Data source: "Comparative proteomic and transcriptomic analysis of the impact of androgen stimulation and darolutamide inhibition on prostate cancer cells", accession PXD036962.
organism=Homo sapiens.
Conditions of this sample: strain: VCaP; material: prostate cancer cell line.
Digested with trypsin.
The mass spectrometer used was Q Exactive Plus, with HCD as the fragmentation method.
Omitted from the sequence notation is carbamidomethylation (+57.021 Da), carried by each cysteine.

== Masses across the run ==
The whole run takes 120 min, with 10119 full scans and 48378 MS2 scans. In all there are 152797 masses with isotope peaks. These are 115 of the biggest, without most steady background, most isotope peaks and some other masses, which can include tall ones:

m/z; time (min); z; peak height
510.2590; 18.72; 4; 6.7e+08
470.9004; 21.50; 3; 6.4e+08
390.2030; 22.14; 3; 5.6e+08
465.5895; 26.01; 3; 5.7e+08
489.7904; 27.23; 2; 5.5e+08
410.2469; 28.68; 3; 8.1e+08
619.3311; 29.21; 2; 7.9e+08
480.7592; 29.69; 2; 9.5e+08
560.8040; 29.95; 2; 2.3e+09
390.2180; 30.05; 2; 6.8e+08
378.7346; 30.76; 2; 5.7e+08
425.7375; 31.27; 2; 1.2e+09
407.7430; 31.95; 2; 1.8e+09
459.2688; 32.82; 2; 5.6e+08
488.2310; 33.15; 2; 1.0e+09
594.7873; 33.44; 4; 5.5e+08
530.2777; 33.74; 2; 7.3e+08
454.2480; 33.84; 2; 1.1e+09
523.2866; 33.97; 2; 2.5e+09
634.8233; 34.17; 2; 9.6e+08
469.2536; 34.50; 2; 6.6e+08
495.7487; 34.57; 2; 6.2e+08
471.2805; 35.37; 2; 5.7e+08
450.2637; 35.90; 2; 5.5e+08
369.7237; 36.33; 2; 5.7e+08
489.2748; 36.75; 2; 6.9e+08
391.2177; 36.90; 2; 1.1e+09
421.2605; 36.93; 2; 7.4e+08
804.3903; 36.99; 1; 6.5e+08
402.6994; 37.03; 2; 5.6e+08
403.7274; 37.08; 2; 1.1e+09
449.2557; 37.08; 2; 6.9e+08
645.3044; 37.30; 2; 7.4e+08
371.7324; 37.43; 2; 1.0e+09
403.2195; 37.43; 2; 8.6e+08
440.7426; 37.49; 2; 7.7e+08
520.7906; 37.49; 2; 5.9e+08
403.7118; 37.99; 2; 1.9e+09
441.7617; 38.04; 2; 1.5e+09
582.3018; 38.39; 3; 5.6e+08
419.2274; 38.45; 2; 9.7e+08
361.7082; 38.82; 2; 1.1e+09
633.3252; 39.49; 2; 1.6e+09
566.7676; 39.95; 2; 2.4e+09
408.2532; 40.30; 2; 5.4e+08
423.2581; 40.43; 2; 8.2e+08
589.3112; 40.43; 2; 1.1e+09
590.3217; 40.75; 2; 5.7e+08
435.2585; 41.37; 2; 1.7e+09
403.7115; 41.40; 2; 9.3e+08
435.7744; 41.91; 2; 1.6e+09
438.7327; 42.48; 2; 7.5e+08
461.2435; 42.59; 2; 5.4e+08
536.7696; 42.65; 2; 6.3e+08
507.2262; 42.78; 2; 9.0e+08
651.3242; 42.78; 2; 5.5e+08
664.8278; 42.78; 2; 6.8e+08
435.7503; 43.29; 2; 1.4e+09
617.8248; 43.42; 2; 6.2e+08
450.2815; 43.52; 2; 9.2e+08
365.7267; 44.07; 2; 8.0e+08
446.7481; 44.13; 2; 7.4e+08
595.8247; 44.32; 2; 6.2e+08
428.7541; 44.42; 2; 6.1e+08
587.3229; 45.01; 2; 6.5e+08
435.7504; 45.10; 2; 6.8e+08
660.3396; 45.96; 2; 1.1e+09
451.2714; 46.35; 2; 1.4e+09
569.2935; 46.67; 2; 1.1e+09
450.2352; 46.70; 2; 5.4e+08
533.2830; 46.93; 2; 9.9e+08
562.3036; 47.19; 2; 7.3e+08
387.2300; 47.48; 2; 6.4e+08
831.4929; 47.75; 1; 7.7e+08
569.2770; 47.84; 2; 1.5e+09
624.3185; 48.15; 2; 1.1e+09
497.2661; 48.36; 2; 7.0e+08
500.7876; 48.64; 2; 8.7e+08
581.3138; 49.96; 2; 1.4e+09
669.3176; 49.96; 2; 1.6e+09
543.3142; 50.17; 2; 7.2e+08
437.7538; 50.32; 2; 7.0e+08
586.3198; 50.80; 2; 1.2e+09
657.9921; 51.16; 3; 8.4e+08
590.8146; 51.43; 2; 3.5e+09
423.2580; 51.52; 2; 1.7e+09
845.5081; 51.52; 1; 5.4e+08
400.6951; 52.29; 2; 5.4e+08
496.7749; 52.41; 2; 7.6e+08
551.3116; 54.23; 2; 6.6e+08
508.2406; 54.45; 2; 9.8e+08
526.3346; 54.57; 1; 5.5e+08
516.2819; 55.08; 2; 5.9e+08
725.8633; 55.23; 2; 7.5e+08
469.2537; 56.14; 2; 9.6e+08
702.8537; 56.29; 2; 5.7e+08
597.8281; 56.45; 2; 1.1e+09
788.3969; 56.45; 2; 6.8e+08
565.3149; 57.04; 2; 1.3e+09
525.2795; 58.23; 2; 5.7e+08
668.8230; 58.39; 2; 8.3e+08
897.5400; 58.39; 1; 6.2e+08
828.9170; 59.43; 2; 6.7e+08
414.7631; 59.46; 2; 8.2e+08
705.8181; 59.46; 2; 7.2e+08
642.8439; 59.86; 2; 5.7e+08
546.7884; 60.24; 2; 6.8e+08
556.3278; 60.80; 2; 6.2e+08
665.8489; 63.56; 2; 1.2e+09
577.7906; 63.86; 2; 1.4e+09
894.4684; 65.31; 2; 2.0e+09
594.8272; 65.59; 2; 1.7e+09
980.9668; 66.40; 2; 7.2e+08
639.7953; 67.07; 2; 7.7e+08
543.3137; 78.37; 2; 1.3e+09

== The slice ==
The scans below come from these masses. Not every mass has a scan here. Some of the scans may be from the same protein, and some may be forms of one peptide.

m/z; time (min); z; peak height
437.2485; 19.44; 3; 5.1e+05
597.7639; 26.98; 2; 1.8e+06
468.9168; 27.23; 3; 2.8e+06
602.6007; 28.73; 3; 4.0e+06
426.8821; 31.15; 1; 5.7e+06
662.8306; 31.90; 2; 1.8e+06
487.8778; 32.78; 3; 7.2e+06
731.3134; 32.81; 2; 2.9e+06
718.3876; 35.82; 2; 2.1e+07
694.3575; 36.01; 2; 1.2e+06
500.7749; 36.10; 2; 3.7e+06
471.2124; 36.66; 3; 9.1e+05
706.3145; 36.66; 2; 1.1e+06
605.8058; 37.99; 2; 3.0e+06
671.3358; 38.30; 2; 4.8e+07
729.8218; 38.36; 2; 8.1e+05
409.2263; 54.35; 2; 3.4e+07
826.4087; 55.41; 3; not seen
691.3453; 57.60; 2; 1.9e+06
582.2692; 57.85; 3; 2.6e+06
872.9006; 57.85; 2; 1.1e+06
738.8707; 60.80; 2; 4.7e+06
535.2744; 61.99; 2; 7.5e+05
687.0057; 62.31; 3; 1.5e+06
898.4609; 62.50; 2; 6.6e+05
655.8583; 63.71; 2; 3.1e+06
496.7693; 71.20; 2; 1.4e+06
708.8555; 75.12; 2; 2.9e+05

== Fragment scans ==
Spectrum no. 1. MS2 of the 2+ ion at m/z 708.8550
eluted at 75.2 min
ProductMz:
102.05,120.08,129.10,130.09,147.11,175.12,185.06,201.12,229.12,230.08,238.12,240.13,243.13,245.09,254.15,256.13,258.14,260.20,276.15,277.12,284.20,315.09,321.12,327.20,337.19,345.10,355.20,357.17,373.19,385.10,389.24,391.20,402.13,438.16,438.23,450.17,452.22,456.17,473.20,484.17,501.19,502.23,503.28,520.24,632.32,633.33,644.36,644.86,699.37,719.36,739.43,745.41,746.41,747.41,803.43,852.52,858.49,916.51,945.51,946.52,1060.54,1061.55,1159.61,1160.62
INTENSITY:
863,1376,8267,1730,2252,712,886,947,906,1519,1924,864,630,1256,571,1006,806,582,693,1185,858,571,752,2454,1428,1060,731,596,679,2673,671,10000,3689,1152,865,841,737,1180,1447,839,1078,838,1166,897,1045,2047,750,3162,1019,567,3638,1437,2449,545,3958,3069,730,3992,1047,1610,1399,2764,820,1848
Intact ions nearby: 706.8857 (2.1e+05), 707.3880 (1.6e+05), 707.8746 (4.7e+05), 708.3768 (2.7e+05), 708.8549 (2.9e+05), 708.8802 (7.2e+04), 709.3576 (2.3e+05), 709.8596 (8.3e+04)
Identified fragments: E immonium 102.05, y_1-18 129.10, y_1-17 130.09, y_1 147.11, b_2 230.08, y_2-17 277.12, internal IGL 284.20, y_3-64 327.20, b_3 345.10, y_3-18 373.19, b_4-17 385.10, y_3 391.20, b_4 402.13, a_5 473.20, b_5-17 484.17, b_5 501.19, y_4-18 502.23, y_4 520.24, y_5 633.33, y_7-64 739.43, y_6 746.41, y_7 803.43, y_8 916.51
Match: DNN[Deamidated]GVIGLLEPM[Oxidation]K
ID confidence: strong

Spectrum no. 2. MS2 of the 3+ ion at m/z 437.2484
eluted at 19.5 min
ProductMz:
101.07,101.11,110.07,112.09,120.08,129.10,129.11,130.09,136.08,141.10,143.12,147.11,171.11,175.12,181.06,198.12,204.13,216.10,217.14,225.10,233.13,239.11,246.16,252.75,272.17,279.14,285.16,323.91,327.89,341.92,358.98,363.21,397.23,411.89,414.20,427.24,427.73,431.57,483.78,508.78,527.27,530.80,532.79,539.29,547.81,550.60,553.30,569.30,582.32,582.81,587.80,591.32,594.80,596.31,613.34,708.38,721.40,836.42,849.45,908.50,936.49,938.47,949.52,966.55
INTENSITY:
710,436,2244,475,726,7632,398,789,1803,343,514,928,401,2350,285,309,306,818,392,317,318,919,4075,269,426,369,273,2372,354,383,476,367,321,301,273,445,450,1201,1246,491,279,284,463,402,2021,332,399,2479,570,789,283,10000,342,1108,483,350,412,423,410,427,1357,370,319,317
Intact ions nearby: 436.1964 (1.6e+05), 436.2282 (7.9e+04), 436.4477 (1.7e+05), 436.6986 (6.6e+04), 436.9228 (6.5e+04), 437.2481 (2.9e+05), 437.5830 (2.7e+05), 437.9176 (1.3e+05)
Identified fragments: Q immonium 101.07, a_1 101.11, R-17 immonium 112.09, R immonium 129.11, y_1 175.12, b_2-18 198.12, internal SQ 216.10, y_2 246.16, y_5(2+) 285.16, y_6(2+) 363.21, y_7(2+) 427.24, p-17(3+) 431.57, y_8(2+) 483.78, y_9-17(2+) 539.29, y_9(2+) 547.81, y_5 569.30, y_10-18(2+) 582.32, y_10-17(2+) 582.81, y_10(2+) 591.32, y_6-17 708.38, y_8-17 949.52, y_8 966.55
Match: KSQLQRPPEAR
ID confidence: very strong

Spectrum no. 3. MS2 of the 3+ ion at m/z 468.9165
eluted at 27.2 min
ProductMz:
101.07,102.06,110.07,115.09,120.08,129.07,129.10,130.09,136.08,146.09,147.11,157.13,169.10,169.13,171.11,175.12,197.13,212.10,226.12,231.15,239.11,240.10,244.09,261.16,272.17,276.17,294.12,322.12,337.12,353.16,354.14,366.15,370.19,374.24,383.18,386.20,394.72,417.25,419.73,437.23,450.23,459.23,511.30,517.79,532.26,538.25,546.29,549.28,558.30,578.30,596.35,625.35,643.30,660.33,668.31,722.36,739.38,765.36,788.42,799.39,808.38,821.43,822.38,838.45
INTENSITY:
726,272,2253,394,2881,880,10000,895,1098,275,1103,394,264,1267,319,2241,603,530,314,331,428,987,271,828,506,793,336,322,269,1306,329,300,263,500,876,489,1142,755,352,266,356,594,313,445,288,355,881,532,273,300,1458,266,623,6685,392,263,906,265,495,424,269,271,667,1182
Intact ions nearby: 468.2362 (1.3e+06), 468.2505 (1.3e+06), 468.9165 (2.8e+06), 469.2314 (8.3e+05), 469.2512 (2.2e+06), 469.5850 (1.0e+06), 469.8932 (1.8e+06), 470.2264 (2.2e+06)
Identified fragments: a_1 101.07, H immonium 110.07, y_1-18 129.10, y_1-17 130.09, y_1 147.11, b_2-18 239.11, b_2-17 240.10, y_3 261.16, b_3-18 353.16, b_3-17 354.14, internal NNH 366.15, y_7(2+) 370.19, y_4 374.24, y_8(2+) 419.73, y_5 511.30, y_10(2+) 517.79, b_5-18 549.28, y_6 625.35, y_7-17 722.36, y_7 739.38, y_8-17 821.43, y_8 838.45
Match: QQNPVVNNHIGGK
ID confidence: very strong
Probable co-eluting peptide: FKNELER (2+, m/z 468.25): y_1 175.12, b_2 276.17, y_3 417.25, y_4 546.29, y_5 660.33, y_6 788.42

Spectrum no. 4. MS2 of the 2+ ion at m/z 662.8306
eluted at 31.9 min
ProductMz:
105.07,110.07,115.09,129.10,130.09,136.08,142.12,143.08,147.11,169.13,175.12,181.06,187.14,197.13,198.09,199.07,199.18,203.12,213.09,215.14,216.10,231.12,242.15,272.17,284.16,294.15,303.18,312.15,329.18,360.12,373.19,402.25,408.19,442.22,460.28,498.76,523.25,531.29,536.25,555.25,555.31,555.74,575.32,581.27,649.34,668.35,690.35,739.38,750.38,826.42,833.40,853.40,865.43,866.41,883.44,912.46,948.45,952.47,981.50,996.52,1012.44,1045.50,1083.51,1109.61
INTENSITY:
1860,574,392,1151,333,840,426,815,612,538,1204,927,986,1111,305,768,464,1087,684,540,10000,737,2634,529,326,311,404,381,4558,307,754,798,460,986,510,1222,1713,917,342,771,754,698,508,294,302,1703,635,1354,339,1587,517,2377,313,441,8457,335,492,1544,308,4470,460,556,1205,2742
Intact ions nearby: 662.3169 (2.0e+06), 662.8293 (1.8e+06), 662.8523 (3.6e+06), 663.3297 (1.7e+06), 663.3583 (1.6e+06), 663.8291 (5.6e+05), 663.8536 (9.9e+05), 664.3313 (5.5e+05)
Identified fragments: a_2 115.09, y_1-18 129.10, y_1-17 130.09, Y immonium 136.08, b_2 143.08, y_1 147.11, b_3 242.15, b_4 373.19, y_4 460.28, y_5 575.32, b_11-17(2+) 581.27, y_6 690.35, y_7 853.40, y_8 952.47, y_9 1083.51
Match: AAVMVYDDANKK
ID confidence: very strong
Probable co-eluting peptide: SQLLGSAHEVQR (2+, m/z 662.85): y_1 175.12, b_2 216.10, y_2 303.18, b_3 329.18, y_3 402.25, y_4 531.29, y_5 668.35, y_6 739.38, y_7 826.42, y_8 883.44, y_9 996.52, y_10 1109.61

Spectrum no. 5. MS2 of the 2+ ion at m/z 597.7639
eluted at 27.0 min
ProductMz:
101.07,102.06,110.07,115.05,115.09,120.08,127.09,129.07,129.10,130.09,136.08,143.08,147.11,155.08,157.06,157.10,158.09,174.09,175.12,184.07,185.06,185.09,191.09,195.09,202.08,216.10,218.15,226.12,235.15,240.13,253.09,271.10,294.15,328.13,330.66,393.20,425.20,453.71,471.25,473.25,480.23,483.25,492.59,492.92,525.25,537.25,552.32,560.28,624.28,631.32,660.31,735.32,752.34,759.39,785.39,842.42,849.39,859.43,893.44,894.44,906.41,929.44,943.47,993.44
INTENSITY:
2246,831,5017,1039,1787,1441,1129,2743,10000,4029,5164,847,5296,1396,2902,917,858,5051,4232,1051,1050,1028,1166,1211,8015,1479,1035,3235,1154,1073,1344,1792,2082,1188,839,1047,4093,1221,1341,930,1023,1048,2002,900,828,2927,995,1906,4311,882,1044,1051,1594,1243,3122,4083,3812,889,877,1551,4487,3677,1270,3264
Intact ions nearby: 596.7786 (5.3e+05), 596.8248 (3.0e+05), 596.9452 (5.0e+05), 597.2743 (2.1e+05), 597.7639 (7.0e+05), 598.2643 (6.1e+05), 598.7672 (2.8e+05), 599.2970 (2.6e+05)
Identified fragments: Q immonium 101.07, internal GP-28 127.09, y_1-18 129.10, y_1-17 130.09, y_1 147.11, internal GP 155.08, a_2 174.09, b_2-18 184.07, b_2-17 185.06, b_2 202.08, internal QS 216.10, internal PQ 226.12, b_3-18 271.10, y_2 294.15, b_4-18 328.13, y_7-64(2+) 393.20, y_7(2+) 425.20, y_8(2+) 453.71, y_4-64 473.25, y_3 480.23, y_4 537.25, y_5-64 560.28, y_5 624.28, y_6-17 735.32, y_6 752.34, y_7-64 785.39, y_8-64 842.42, y_7 849.39, y_8 906.41, y_9-64 929.44, y_9 993.44
Match: NSSGPQSGWM[Oxidation]K
ID confidence: very strong

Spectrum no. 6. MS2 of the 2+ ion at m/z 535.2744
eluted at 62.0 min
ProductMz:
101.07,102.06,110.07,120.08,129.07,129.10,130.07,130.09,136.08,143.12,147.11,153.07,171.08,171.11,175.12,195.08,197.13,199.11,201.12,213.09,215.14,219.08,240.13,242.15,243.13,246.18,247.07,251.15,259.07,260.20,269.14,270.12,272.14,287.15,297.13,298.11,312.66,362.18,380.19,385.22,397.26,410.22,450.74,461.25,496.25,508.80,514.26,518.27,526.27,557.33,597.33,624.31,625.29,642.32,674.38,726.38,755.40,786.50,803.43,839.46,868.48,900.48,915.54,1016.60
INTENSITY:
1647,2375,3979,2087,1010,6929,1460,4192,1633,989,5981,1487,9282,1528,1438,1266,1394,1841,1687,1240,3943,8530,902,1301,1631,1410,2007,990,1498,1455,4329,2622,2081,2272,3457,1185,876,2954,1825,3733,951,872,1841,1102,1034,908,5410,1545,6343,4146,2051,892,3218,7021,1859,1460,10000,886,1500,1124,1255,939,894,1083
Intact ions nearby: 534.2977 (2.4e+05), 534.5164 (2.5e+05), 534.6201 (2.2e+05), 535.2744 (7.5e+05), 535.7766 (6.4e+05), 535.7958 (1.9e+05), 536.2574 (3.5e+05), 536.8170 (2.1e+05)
Identified fragments: a_1 101.07, E immonium 102.06, H immonium 110.07, y_1-18 129.10, y_1-17 130.09, y_1 147.11, a_2 287.15, b_2-18 297.13, b_2-17 298.11, y_5-18(2+) 312.66, y_3 385.22, b_3-18 410.22, y_4-18 496.25, y_4 514.26, p-18(2+) 526.27, y_5-18 624.31, y_5-17 625.29, y_5 642.32, y_6 755.40
Match: QWLQETHK
ID confidence: very strong

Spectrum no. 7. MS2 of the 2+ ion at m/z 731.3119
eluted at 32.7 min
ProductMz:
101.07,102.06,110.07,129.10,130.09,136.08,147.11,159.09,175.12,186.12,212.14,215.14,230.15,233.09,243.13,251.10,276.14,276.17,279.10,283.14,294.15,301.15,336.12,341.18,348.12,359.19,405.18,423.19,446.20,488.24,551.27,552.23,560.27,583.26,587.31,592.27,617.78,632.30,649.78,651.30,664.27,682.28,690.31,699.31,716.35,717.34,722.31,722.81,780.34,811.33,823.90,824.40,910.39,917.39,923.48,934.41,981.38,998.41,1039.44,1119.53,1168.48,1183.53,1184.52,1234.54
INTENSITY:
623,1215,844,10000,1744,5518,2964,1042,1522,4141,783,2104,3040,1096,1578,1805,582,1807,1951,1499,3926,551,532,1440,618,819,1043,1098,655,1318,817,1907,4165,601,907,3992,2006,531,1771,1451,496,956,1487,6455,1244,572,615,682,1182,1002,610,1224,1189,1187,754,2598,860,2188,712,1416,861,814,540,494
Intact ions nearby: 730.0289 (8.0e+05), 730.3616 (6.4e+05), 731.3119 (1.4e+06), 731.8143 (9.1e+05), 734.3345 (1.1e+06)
Identified fragments: E immonium 102.06, y_1-18 129.10, y_1-17 130.09, Y immonium 136.08, y_1 147.11, W immonium 159.09, internal GK 186.12, y_2-64 230.15, a_2 251.10, y_2-18 276.14, b_2 279.10, y_2 294.15, internal DGK 301.15, b_3 336.12, internal W[Dioxidation]E 348.12, y_3-64 359.19, y_3-18 405.18, y_3 423.19, b_4-18 446.20, y_4-64 488.24, y_4 552.23, y_9-64(2+) 560.27, y_9-18(2+) 583.26, y_5-64 587.31, y_9(2+) 592.27, y_10-64(2+) 617.78, y_10(2+) 649.78, y_5 651.30, b_5-18 664.27, b_5 682.28, p-64(2+) 699.31, y_6-64 716.35, p-18(2+) 722.31, p-18(2+) 13C 722.81, y_6 780.34, b_6 811.33, b_7 910.39, y_7-64 934.41, y_7-17 981.38, y_7 998.41, b_8 1039.44, y_9-64 1119.53, b_9 1168.48, y_9 1183.53
Match: YDGKW[Dioxidation]EVEEM[Oxidation]K
ID confidence: strong

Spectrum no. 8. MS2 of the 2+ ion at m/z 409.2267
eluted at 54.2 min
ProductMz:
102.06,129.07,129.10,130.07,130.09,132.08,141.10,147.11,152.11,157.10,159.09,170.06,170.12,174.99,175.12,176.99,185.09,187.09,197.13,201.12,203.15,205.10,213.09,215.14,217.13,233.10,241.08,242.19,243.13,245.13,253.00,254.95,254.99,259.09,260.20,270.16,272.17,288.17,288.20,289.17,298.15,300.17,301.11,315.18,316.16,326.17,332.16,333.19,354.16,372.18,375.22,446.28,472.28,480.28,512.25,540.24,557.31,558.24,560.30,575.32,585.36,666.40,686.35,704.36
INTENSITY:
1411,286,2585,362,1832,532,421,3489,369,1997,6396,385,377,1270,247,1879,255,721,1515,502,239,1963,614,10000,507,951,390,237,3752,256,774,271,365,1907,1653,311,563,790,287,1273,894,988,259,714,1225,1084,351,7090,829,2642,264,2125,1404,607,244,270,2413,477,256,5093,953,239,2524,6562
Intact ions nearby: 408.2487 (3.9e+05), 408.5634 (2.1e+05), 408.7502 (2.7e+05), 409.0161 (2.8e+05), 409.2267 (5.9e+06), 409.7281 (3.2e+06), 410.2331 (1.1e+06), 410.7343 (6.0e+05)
Identified fragments: y_1-18 129.10, y_1-17 130.09, y_1 147.11, a_2 205.10, b_2 233.10, y_2-18 242.19, y_2 260.20, y_3 375.22, y_4 472.28, b_5-18 540.24, y_5 585.36
Match: TMLPDLK
ID confidence: strong

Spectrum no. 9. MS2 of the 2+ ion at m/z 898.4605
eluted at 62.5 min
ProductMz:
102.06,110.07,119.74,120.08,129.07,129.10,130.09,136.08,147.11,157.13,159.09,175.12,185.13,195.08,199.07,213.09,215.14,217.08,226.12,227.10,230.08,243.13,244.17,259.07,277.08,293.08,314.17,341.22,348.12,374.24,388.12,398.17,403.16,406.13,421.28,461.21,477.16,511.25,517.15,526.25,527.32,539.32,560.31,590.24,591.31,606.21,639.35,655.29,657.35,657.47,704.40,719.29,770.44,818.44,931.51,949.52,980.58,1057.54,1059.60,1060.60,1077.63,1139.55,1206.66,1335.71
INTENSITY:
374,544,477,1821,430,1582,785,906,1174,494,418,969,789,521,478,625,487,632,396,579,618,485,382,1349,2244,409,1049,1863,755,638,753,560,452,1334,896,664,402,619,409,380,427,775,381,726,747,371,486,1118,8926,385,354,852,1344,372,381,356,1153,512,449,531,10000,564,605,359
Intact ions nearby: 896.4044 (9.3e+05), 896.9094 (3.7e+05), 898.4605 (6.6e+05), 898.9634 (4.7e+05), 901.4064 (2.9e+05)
Identified fragments: E immonium 102.06, y_1-18 129.10, y_1-17 130.09, y_1 147.11, a_2 157.13, b_2 185.13, internal EP 227.10, internal EM[Oxidation]-18 259.07, internal EM[Oxidation] 277.08, b_3 314.17, internal AEM[Oxidation] 348.12, y_3 374.24, internal EM[Oxidation]E-18 388.12, internal PGEN 398.17, internal EM[Oxidation]E 406.13, internal PPLL 421.28, b_4 461.21, internal AEM[Oxidation]E 477.16, internal PGENI 511.25, b_5-64 526.25, y_10(2+) 539.32, y_5 560.31, b_5 590.24, y_6-18 639.35, b_6-64 655.29, y_6 657.35, b_6 719.29, y_7 770.44, y_9 980.58, y_10-18 1059.60, y_10-17 1060.60, y_10 1077.63, b_10 1139.55, y_11 1206.66, y_12 1335.71
Match: LAEM[Oxidation]EEPPLLPGENIK
ID confidence: very strong

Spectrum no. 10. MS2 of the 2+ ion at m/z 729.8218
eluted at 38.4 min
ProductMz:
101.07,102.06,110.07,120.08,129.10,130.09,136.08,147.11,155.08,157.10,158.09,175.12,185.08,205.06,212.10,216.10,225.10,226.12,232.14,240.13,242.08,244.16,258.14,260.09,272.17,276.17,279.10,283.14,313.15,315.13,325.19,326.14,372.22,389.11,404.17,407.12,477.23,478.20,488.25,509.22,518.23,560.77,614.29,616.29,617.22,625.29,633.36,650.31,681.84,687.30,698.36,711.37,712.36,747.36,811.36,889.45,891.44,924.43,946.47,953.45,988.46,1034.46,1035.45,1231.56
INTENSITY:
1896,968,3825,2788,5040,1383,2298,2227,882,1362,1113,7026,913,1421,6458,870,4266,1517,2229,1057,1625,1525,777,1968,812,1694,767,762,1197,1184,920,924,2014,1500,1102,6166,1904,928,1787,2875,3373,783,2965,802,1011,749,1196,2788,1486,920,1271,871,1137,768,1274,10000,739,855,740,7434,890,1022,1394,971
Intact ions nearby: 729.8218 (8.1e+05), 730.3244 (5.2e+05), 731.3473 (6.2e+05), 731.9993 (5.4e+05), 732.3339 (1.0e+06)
Identified fragments: Q immonium 101.07, F immonium 120.08, y_1-17 158.09, y_1 175.12, b_3-18 242.08, b_3 260.09, b_4-18 389.11, b_4 407.12, y_8(2+) 477.23, y_8-64 889.45, y_8 953.45
Match: DSGM[Oxidation]VPM[Oxidation]TGFTQR
ID confidence: strong

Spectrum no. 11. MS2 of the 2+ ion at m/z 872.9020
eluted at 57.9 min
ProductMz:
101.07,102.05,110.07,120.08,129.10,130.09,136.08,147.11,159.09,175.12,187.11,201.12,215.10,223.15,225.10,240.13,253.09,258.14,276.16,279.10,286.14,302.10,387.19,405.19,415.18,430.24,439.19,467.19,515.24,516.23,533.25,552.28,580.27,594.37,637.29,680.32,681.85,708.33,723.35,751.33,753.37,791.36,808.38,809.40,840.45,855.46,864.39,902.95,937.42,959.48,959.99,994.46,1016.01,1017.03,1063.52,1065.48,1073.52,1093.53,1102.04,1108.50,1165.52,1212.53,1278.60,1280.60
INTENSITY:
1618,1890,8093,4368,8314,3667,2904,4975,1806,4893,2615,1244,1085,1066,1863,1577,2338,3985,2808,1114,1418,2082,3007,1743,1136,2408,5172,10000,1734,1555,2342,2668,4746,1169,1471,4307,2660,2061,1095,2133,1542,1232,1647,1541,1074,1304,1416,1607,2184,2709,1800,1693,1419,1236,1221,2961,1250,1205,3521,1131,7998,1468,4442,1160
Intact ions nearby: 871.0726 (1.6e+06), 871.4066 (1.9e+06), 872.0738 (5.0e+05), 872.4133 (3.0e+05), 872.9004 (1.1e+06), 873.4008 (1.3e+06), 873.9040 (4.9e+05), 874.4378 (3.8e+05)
Identified fragments: Q immonium 101.07, E immonium 102.05, H immonium 110.07, F immonium 120.08, y_1-18 129.10, y_1-17 130.09, y_1 147.11, W immonium 159.09, a_2 187.11, b_2 215.10, internal DH-28 225.10, internal DH 253.09, y_2-18 258.14, y_2 276.16, y_3-18 387.19, y_3 405.19, a_4 439.19, b_4 467.19, y_4-18 515.24, y_4-17 516.23, y_4 533.25, a_5 552.28, b_5 580.27, b_6 637.29, y_5 680.32, y_11(2+) 708.33, b_7 751.33, y_6-17 791.36, y_6 808.38, p-17(2+) 864.39, b_8 937.42, y_7 994.46, b_9 1065.48, y_8 1108.50, y_9 1165.52, b_10 1212.53, y_10 1278.60
Match: DVDHLGNWQFQEEK
ID confidence: very strong

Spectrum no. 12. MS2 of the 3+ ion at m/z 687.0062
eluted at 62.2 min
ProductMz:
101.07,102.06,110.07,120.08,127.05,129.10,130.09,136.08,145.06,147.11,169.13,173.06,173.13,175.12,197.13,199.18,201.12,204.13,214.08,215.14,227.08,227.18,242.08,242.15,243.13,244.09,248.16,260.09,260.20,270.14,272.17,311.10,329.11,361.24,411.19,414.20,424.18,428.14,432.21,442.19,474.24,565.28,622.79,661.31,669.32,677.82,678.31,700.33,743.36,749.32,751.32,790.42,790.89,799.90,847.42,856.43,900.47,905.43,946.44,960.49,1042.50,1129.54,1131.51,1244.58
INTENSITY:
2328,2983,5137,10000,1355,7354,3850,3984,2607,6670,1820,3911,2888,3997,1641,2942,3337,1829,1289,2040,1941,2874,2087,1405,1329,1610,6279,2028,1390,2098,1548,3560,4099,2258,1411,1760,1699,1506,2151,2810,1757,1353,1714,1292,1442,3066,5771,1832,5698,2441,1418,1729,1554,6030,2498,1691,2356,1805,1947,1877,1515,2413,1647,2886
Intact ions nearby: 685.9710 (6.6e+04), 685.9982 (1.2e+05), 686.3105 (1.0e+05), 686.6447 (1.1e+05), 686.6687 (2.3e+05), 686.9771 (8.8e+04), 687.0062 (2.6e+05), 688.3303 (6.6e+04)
Identified fragments: Q immonium 101.07, H immonium 110.07, y_1-18 129.10, y_1-17 130.09, a_2 145.06, y_1 147.11, b_2 173.06, internal SI-28 173.13, internal LT-18 197.13, internal IL-28 199.18, internal SI 201.12, internal LT 215.14, internal IL 227.18, b_3-18 242.08, internal IQ 242.15, internal QD 244.09, y_2 248.16, b_3 260.09, b_4-18 329.11, y_3 361.24, b_5-18 442.19, y_10(2+) 565.28, y_11(2+) 622.79, y_12-18(2+) 677.82, y_12-17(2+) 678.31, y_13(2+) 743.36, b_14(2+) 749.32, y_7 790.42, y_14-18(2+) 790.89, y_14(2+) 799.90, y_15(2+) 856.43, y_9 1042.50, y_10 1129.54, y_11 1244.58
Match: N[Deamidated]GSSILIQDSHDDNSLLTK as its M+1 isotope
ID confidence: strong

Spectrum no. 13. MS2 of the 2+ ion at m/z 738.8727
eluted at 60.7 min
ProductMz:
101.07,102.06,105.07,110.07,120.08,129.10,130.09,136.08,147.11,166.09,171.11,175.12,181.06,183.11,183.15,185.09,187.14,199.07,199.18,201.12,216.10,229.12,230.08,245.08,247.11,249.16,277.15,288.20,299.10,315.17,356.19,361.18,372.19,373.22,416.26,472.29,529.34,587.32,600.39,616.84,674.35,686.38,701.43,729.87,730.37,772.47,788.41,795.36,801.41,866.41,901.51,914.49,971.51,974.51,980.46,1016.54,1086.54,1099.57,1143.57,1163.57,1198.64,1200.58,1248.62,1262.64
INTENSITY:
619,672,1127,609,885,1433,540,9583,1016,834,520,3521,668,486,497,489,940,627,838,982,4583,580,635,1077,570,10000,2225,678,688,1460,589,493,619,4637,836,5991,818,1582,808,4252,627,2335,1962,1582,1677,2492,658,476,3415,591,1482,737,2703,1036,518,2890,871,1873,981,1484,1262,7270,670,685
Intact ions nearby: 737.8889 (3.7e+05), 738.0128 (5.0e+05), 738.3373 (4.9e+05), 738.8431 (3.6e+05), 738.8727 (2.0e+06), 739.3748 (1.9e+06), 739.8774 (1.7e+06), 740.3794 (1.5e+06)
Identified fragments: Y immonium 136.08, internal LG 171.11, y_1 175.12, internal LD-28 201.12, internal LD 229.12, internal GGD 230.08, a_2 249.16, b_2 277.15, y_3-17 356.19, y_3 373.22, y_4 472.29, y_5 587.32, y_6 686.38, p-18(2+) 729.87, p-18(2+) 13C 730.37, y_7 801.41, y_8 914.49, y_9 971.51, y_10 1086.54, y_11 1143.57, y_12 1200.58
Match: YLGGDGLDVDVPTR
ID confidence: very strong

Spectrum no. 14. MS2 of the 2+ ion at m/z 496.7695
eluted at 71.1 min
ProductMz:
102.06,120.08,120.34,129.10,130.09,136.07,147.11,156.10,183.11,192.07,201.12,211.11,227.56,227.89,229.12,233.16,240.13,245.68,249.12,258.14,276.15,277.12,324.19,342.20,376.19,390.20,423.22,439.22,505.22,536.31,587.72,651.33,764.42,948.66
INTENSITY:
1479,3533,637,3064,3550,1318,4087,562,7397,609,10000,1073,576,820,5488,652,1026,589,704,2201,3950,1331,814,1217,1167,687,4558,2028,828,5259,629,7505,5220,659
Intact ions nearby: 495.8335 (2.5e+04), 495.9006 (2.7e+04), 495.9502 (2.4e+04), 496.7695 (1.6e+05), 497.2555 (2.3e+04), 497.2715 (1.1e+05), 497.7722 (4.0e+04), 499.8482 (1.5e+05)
Identified fragments: a_1 102.06, F immonium 120.08, y_1-18 129.10, y_1-17 130.09, y_1 147.11, a_2 201.12, b_2-18 211.11, b_2 229.12, internal FE-28 249.12, y_2-18 258.14, y_2 276.15, internal FE 277.12, b_3-18 324.19, b_3 342.20, internal DLF 376.19, y_3 423.22, b_4-18 439.22, internal DLFE 505.22, y_4 536.31, y_5 651.33, y_6 764.42
Match: EVLDLFEK
ID confidence: very strong

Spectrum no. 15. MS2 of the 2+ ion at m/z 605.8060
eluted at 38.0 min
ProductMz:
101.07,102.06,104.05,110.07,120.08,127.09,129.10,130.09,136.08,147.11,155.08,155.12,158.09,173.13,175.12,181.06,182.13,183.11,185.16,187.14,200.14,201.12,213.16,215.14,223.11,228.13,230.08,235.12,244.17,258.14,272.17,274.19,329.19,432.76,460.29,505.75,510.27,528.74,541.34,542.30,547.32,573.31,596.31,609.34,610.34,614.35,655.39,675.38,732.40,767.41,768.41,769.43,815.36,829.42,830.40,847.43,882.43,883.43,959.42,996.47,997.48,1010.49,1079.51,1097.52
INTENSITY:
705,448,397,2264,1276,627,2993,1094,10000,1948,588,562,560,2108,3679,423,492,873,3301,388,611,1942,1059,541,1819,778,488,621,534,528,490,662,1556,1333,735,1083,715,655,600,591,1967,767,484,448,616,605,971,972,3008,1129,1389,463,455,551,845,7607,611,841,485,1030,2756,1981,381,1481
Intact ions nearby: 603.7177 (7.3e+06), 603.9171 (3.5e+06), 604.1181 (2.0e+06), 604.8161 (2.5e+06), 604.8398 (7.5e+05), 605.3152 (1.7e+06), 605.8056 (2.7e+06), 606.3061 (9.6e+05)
Identified fragments: Q immonium 101.07, Y immonium 136.08, y_1-17 158.09, a_2 173.13, y_1 175.12, b_2-18 183.11, b_2 201.12, y_2 274.19, y_4 460.29, y_9(2+) 505.75, y_5 547.32, y_6 675.38, y_7 732.40, y_8-18 829.42, y_8-17 830.40, y_8 847.43, y_9 1010.49, y_10-18 1079.51, y_10 1097.52
Match: LSYN[Deamidated]GQSSVVR
ID confidence: very strong

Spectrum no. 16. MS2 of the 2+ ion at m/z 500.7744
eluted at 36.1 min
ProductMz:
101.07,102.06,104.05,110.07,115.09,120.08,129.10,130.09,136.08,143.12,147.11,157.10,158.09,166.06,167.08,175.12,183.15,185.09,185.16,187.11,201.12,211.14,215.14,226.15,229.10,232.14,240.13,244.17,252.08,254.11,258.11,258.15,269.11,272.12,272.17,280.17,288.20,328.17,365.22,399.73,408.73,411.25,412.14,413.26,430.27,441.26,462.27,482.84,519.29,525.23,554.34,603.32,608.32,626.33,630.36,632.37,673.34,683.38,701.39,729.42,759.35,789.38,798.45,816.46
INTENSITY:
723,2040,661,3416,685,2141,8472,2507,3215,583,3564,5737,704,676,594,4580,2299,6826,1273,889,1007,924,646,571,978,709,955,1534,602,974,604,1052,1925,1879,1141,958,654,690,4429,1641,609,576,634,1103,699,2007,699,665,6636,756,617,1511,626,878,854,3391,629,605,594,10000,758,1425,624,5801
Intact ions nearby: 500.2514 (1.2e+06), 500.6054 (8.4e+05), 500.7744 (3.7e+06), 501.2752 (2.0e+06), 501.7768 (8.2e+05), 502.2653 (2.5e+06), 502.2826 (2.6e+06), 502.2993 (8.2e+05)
Identified fragments: a_2 157.10, y_1-17 158.09, b_2-18 167.08, y_1 175.12, internal PL-28 183.15, b_2 185.09, internal SV 187.11, internal PL 211.14, b_3-18 254.11, b_3 272.12, y_7(2+) 365.22, y_8-18(2+) 399.73, y_8(2+) 408.73, y_4 462.27, y_5 519.29, y_6 632.37, y_7 729.42, y_8-18 798.45, y_8 816.46
Match: SPSPLGTSVR
ID confidence: very strong

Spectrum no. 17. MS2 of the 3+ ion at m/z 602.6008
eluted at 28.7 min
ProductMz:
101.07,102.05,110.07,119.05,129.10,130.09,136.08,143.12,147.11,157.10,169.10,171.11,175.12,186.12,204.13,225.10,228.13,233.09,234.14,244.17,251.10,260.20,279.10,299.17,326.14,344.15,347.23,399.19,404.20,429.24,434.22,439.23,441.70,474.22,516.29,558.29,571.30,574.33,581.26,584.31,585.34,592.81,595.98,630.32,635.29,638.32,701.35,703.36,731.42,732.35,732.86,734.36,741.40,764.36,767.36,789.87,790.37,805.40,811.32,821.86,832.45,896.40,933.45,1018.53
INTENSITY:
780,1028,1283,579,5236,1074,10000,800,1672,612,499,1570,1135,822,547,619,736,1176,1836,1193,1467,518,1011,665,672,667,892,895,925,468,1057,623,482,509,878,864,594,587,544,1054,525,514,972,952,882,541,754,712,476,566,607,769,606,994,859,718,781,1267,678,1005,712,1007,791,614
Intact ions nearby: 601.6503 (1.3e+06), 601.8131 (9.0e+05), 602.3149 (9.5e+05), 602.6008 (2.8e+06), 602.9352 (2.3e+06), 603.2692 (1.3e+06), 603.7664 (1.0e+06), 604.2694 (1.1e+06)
Compared with scan 7, the neutral mass is about 344.17 Da heavier. The peaks in common include that scan's b_2, b_6 and y_1. Moved by the same mass, divided by the ion's charge: that scan's y_2 to 638.32 (y_5 here), y_3 to 767.36 (y_6 here), y_4 to 896.40 (y_7 here), y_9(2+) to 764.36 (y_12(2+) here), y_10(2+) to 821.86 (y_13(2+) here).
Identified fragments: E immonium 102.05, y_1-18 129.10, y_1-17 130.09, Y immonium 136.08, y_1 147.11, y_2 234.14, a_2 251.10, b_2 279.10, y_5 638.32, y_6-64 703.36, y_12(2+) 764.36, y_6 767.36, y_13-64(2+) 789.87, y_13-64(2+) 13C 790.37, b_6 811.32, y_13(2+) 821.86, y_7 896.40
Match: YDGKW[Dioxidation]EVEEM[Oxidation]KESK
ID confidence: strong

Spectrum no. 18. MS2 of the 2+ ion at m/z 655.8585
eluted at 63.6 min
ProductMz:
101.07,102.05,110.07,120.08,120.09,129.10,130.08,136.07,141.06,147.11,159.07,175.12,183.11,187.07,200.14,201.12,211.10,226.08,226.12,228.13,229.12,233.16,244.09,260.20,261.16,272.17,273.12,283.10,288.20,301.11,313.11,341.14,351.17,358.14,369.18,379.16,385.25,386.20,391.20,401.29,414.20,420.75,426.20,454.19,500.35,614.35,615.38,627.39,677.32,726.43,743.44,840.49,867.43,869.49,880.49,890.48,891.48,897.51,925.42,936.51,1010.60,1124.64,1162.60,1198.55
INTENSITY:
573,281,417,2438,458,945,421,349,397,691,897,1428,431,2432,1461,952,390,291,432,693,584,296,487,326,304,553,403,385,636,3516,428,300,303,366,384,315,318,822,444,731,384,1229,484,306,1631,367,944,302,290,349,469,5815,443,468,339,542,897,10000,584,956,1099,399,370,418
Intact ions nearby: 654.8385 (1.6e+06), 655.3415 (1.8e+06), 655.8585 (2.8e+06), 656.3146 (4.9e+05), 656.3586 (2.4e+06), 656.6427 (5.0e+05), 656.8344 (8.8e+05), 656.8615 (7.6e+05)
Identified fragments: internal EN-18 226.08, internal PQ 226.12, internal NL 228.13, internal EN 244.09, a_3 273.12, b_3-18 283.10, y_2 288.20, b_3 301.11, a_4 386.20, y_3 401.29, b_4 414.20, y_7(2+) 420.75, b_5-17 454.19, y_4 500.35, y_5 615.38, y_6 743.44, y_7 840.49, y_8-17 880.49, y_8 897.51, y_9 1010.60, y_10 1124.64
Match: GENLGPQDVLLR
ID confidence: very strong

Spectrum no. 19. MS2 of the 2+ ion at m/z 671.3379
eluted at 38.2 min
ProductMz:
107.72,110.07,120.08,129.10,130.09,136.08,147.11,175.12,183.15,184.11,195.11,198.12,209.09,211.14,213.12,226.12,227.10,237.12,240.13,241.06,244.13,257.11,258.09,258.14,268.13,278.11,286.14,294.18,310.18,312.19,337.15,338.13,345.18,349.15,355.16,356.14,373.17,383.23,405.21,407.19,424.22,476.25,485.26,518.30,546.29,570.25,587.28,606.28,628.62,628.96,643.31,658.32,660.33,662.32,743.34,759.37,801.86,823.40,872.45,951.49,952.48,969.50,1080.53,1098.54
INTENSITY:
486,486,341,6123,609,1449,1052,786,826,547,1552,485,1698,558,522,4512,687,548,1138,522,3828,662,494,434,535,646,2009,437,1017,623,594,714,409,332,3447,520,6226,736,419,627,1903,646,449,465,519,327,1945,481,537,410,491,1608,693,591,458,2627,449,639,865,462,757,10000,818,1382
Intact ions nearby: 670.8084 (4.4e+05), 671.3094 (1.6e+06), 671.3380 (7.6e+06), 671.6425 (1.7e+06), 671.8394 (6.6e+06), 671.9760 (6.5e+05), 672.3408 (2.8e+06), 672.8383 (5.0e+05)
Identified fragments: y_1-18 129.10, y_1-17 130.09, Y immonium 136.08, y_1 147.11, internal PL-28 183.15, internal PL 211.14, b_2-18 226.12, b_2-17 227.10, internal KE-18 240.13, b_2 244.13, internal KE 258.14, internal YN 278.11, internal PLT-18 294.18, y_2 310.18, internal PLT 312.19, a_3 345.18, internal AYN 349.15, b_3-18 355.16, b_3-17 356.14, b_3 373.17, internal PLTA 383.23, y_3-17 407.19, y_3 424.22, y_8-18(2+) 476.25, y_8(2+) 485.26, internal PLTAY 546.29, y_4-17 570.25, y_4 587.28, y_5 658.32, internal PLTAYN 660.33, y_6 759.37, y_7 872.45, y_8-18 951.49, y_8-17 952.48, y_8 969.50, y_9-18 1080.53, y_9 1098.54
Match: DKEPLTAYNYK
ID confidence: very strong

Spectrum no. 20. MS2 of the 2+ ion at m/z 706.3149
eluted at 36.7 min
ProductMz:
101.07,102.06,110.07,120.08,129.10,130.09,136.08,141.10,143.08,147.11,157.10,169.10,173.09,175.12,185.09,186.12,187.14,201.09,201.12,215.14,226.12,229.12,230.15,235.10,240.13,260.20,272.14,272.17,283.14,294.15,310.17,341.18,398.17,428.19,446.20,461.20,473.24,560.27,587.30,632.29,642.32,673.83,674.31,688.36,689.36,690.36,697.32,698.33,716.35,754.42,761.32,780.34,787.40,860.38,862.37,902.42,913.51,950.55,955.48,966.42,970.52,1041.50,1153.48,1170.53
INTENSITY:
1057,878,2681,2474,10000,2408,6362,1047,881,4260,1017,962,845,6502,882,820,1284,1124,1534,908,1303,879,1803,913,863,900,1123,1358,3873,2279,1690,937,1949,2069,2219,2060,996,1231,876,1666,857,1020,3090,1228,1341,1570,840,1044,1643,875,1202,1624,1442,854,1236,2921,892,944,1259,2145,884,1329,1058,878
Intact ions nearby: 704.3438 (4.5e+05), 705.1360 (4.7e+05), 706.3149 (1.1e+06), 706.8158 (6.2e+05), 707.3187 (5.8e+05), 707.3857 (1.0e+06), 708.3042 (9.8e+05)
Against scan 7, this peptide measures about 49.99 Da lighter. The peaks in common include that scan's y_1, y_2 and y_6. Shifted by that mass: that scan's b_5 to 632.29, b_6 to 761.32.
Identified fragments: E immonium 102.06, y_1-18 129.10, y_1-17 130.09, Y immonium 136.08, y_1 147.11, y_2-64 230.15, internal D[Dehydrated]GK 283.14, y_2 294.15, b_4-18 428.19, b_4 446.20, y_5-64 587.30, b_5 632.29, p-64(2+) 674.31, y_6-64 716.35, b_6 761.32, y_6 780.34, y_7-64 902.42, y_7 966.42
Match: YD[Dehydrated]GKWEVEEM[Oxidation]K
ID confidence: strong

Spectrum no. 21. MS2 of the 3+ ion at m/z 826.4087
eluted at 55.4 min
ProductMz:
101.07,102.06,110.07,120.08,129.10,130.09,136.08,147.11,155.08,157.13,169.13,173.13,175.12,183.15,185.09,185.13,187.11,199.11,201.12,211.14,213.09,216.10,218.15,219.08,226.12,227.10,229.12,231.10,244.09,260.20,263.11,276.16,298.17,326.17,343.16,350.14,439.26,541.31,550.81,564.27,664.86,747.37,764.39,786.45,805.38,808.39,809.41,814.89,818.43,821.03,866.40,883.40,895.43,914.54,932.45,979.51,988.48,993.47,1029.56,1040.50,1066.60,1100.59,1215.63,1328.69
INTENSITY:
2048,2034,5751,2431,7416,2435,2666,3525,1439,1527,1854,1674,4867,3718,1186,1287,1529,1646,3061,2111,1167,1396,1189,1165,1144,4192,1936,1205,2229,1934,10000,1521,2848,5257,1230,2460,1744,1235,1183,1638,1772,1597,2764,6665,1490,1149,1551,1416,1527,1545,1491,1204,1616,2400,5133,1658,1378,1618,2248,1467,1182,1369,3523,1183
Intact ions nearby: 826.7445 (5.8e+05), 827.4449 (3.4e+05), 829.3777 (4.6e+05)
Identified fragments: Q immonium 101.07, E immonium 102.06, y_1-18 129.10, y_1-17 130.09, Y immonium 136.08, y_1 147.11, y_2 260.20, y_13(2+) 747.37, y_6 809.41, y_17(2+) 932.45, y_8 979.51
Match: STPLSQPSAN[Deamidated]GVQTEGLDYDRLK
ID confidence: moderate

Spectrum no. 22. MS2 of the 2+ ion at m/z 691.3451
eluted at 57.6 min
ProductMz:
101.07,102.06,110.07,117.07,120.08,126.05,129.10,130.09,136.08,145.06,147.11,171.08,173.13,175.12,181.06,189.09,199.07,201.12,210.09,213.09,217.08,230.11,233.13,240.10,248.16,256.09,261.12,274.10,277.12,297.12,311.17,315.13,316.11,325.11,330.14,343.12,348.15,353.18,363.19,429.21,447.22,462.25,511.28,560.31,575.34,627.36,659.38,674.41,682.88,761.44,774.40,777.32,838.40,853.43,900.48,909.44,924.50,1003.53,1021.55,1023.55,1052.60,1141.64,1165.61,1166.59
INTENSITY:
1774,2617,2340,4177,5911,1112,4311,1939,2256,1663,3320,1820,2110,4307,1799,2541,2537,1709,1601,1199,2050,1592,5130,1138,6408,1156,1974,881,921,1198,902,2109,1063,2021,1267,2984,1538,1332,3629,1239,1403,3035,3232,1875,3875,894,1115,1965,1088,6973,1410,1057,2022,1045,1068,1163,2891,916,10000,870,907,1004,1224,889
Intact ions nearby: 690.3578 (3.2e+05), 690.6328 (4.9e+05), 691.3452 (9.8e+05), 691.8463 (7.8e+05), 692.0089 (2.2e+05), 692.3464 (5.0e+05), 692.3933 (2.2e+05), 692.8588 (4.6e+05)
Identified fragments: a_1 102.06, internal SG-28 117.07, y_1-18 129.10, y_1-17 130.09, Y immonium 136.08, internal SG 145.06, y_1 147.11, a_2 189.09, b_2-18 199.07, b_2 217.08, internal PY-28 233.13, y_2 248.16, b_3-18 256.09, internal PY 261.12, b_3 274.10, internal SPY-18 330.14, b_4-18 343.12, internal SPY 348.15, y_3 363.19, internal PYSV 447.22, y_4 462.25, y_9(2+) 511.28, internal PYSVL 560.31, y_5 575.34, y_6 674.41, y_7 761.44, y_8 924.50, y_9 1021.55, y_11 1165.61
Match: ESGSPYSVLVDTK
ID confidence: very strong

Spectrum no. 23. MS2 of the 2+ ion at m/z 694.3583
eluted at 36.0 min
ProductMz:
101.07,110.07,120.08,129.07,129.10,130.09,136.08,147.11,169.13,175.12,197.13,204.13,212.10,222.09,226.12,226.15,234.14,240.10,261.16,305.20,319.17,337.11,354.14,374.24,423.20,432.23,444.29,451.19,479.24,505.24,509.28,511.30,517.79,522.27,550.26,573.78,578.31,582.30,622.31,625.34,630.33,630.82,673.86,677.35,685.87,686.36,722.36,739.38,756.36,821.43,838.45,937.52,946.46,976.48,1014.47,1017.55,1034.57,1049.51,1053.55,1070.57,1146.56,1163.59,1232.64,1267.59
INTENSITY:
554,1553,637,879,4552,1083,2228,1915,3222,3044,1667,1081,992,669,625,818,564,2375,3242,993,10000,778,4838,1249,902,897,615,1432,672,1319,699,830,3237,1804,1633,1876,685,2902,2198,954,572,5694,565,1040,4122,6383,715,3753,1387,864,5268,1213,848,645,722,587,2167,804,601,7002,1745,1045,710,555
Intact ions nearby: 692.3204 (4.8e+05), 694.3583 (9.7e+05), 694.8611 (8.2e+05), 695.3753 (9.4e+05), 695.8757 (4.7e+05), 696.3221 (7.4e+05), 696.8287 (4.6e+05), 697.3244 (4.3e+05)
Against scan 3, the neutral mass is about 17.03 Da lighter. Shared peaks include scan 3's y_1, y_3, y_4, y_5, y_6, y_7, y_8 and y_10(2+).
Identified fragments: Q immonium 101.07, H immonium 110.07, y_1-18 129.10, y_1-17 130.09, y_1 147.11, y_2 204.13, a_2 212.10, b_2-18 222.09, b_2 240.10, y_3 261.16, b_3-17 337.11, b_3 354.14, y_4 374.24, a_4 423.20, b_4 451.19, internal NNHI 479.24, y_10-17(2+) 509.28, y_5 511.30, y_10(2+) 517.79, a_5 522.27, b_5 550.26, y_6 625.34, y_12-17(2+) 630.33, y_7-17 722.36, y_7 739.38, y_8 838.45, y_9 937.52, b_9 1014.47, y_10-17 1017.55, y_10 1034.57
Match: [Gln->pyro-Glu]-QQNPVVNNHIGGK
ID confidence: very strong

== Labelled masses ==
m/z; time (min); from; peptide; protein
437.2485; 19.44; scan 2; KSQLQRPPEAR; USP40
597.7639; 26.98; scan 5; NSSGPQSGWM[Oxidation]K; SCAF11
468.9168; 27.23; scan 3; QQNPVVNNHIGGK; INTS6
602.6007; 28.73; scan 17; YDGKW[Dioxidation]EVEEM[Oxidation]KESK; CANX
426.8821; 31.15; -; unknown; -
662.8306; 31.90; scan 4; AAVMVYDDANKK; ENAH
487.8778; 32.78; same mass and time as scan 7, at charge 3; YDGKW[Dioxidation]EVEEM[Oxidation]K; CANX
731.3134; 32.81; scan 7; YDGKW[Dioxidation]EVEEM[Oxidation]K; CANX
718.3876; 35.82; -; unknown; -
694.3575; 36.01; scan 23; [Gln->pyro-Glu]-QQNPVVNNHIGGK; INTS6
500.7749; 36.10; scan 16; SPSPLGTSVR; PHLDB2
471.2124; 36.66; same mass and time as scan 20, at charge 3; YD[Dehydrated]GKWEVEEM[Oxidation]K; CANX
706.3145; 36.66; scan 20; YD[Dehydrated]GKWEVEEM[Oxidation]K; CANX
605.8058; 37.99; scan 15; LSYN[Deamidated]GQSSVVR; RPUSD2
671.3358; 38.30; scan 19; DKEPLTAYNYK; MINPP1
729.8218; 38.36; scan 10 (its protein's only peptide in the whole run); DSGM[Oxidation]VPM[Oxidation]TGFTQR; MKLN1 (rests on one peptide)
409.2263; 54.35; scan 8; TMLPDLK; DIAPH2
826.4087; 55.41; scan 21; STPLSQPSAN[Deamidated]GVQTEGLDYDRLK (uncertain); ENAH, if the peptide is right
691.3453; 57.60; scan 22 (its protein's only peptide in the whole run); ESGSPYSVLVDTK; ZNF652 (rests on one peptide)
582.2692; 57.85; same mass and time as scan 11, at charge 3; DVDHLGNWQFQEEK; USP40
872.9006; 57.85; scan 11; DVDHLGNWQFQEEK; USP40
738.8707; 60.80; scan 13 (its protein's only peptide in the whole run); YLGGDGLDVDVPTR; DEGS2 (rests on one peptide)
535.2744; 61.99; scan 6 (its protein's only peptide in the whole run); QWLQETHK; SEC14L1 (rests on one peptide)
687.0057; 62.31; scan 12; N[Deamidated]GSSILIQDSHDDNSLLTK as its M+1 isotope; USP40
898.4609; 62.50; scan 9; LAEM[Oxidation]EEPPLLPGENIK; MTMR2
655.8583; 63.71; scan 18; GENLGPQDVLLR; USP40
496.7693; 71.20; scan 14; EVLDLFEK; DIAPH2
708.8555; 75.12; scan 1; DNN[Deamidated]GVIGLLEPM[Oxidation]K; RCC1

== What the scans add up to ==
- Scans 2, 11, 12 and 18: 4 peptides of Ubiquitin carboxyl-terminal hydrolase 40 (USP40, Q9NVE5). These scans cover residues 312-325, 481-491, 719-737 and 1061-1072 of its 1235 residues.
- Scans 7, 17 and 20: 2 peptides of Calnexin (CANX, P27824). These scans cover residues 100-113 of its 592 residues.
- Scans 8 and 14: 2 peptides of Protein diaphanous homolog 2 (DIAPH2, O60879). These scans cover residues 105-112 and 360-366 of its 1101 residues.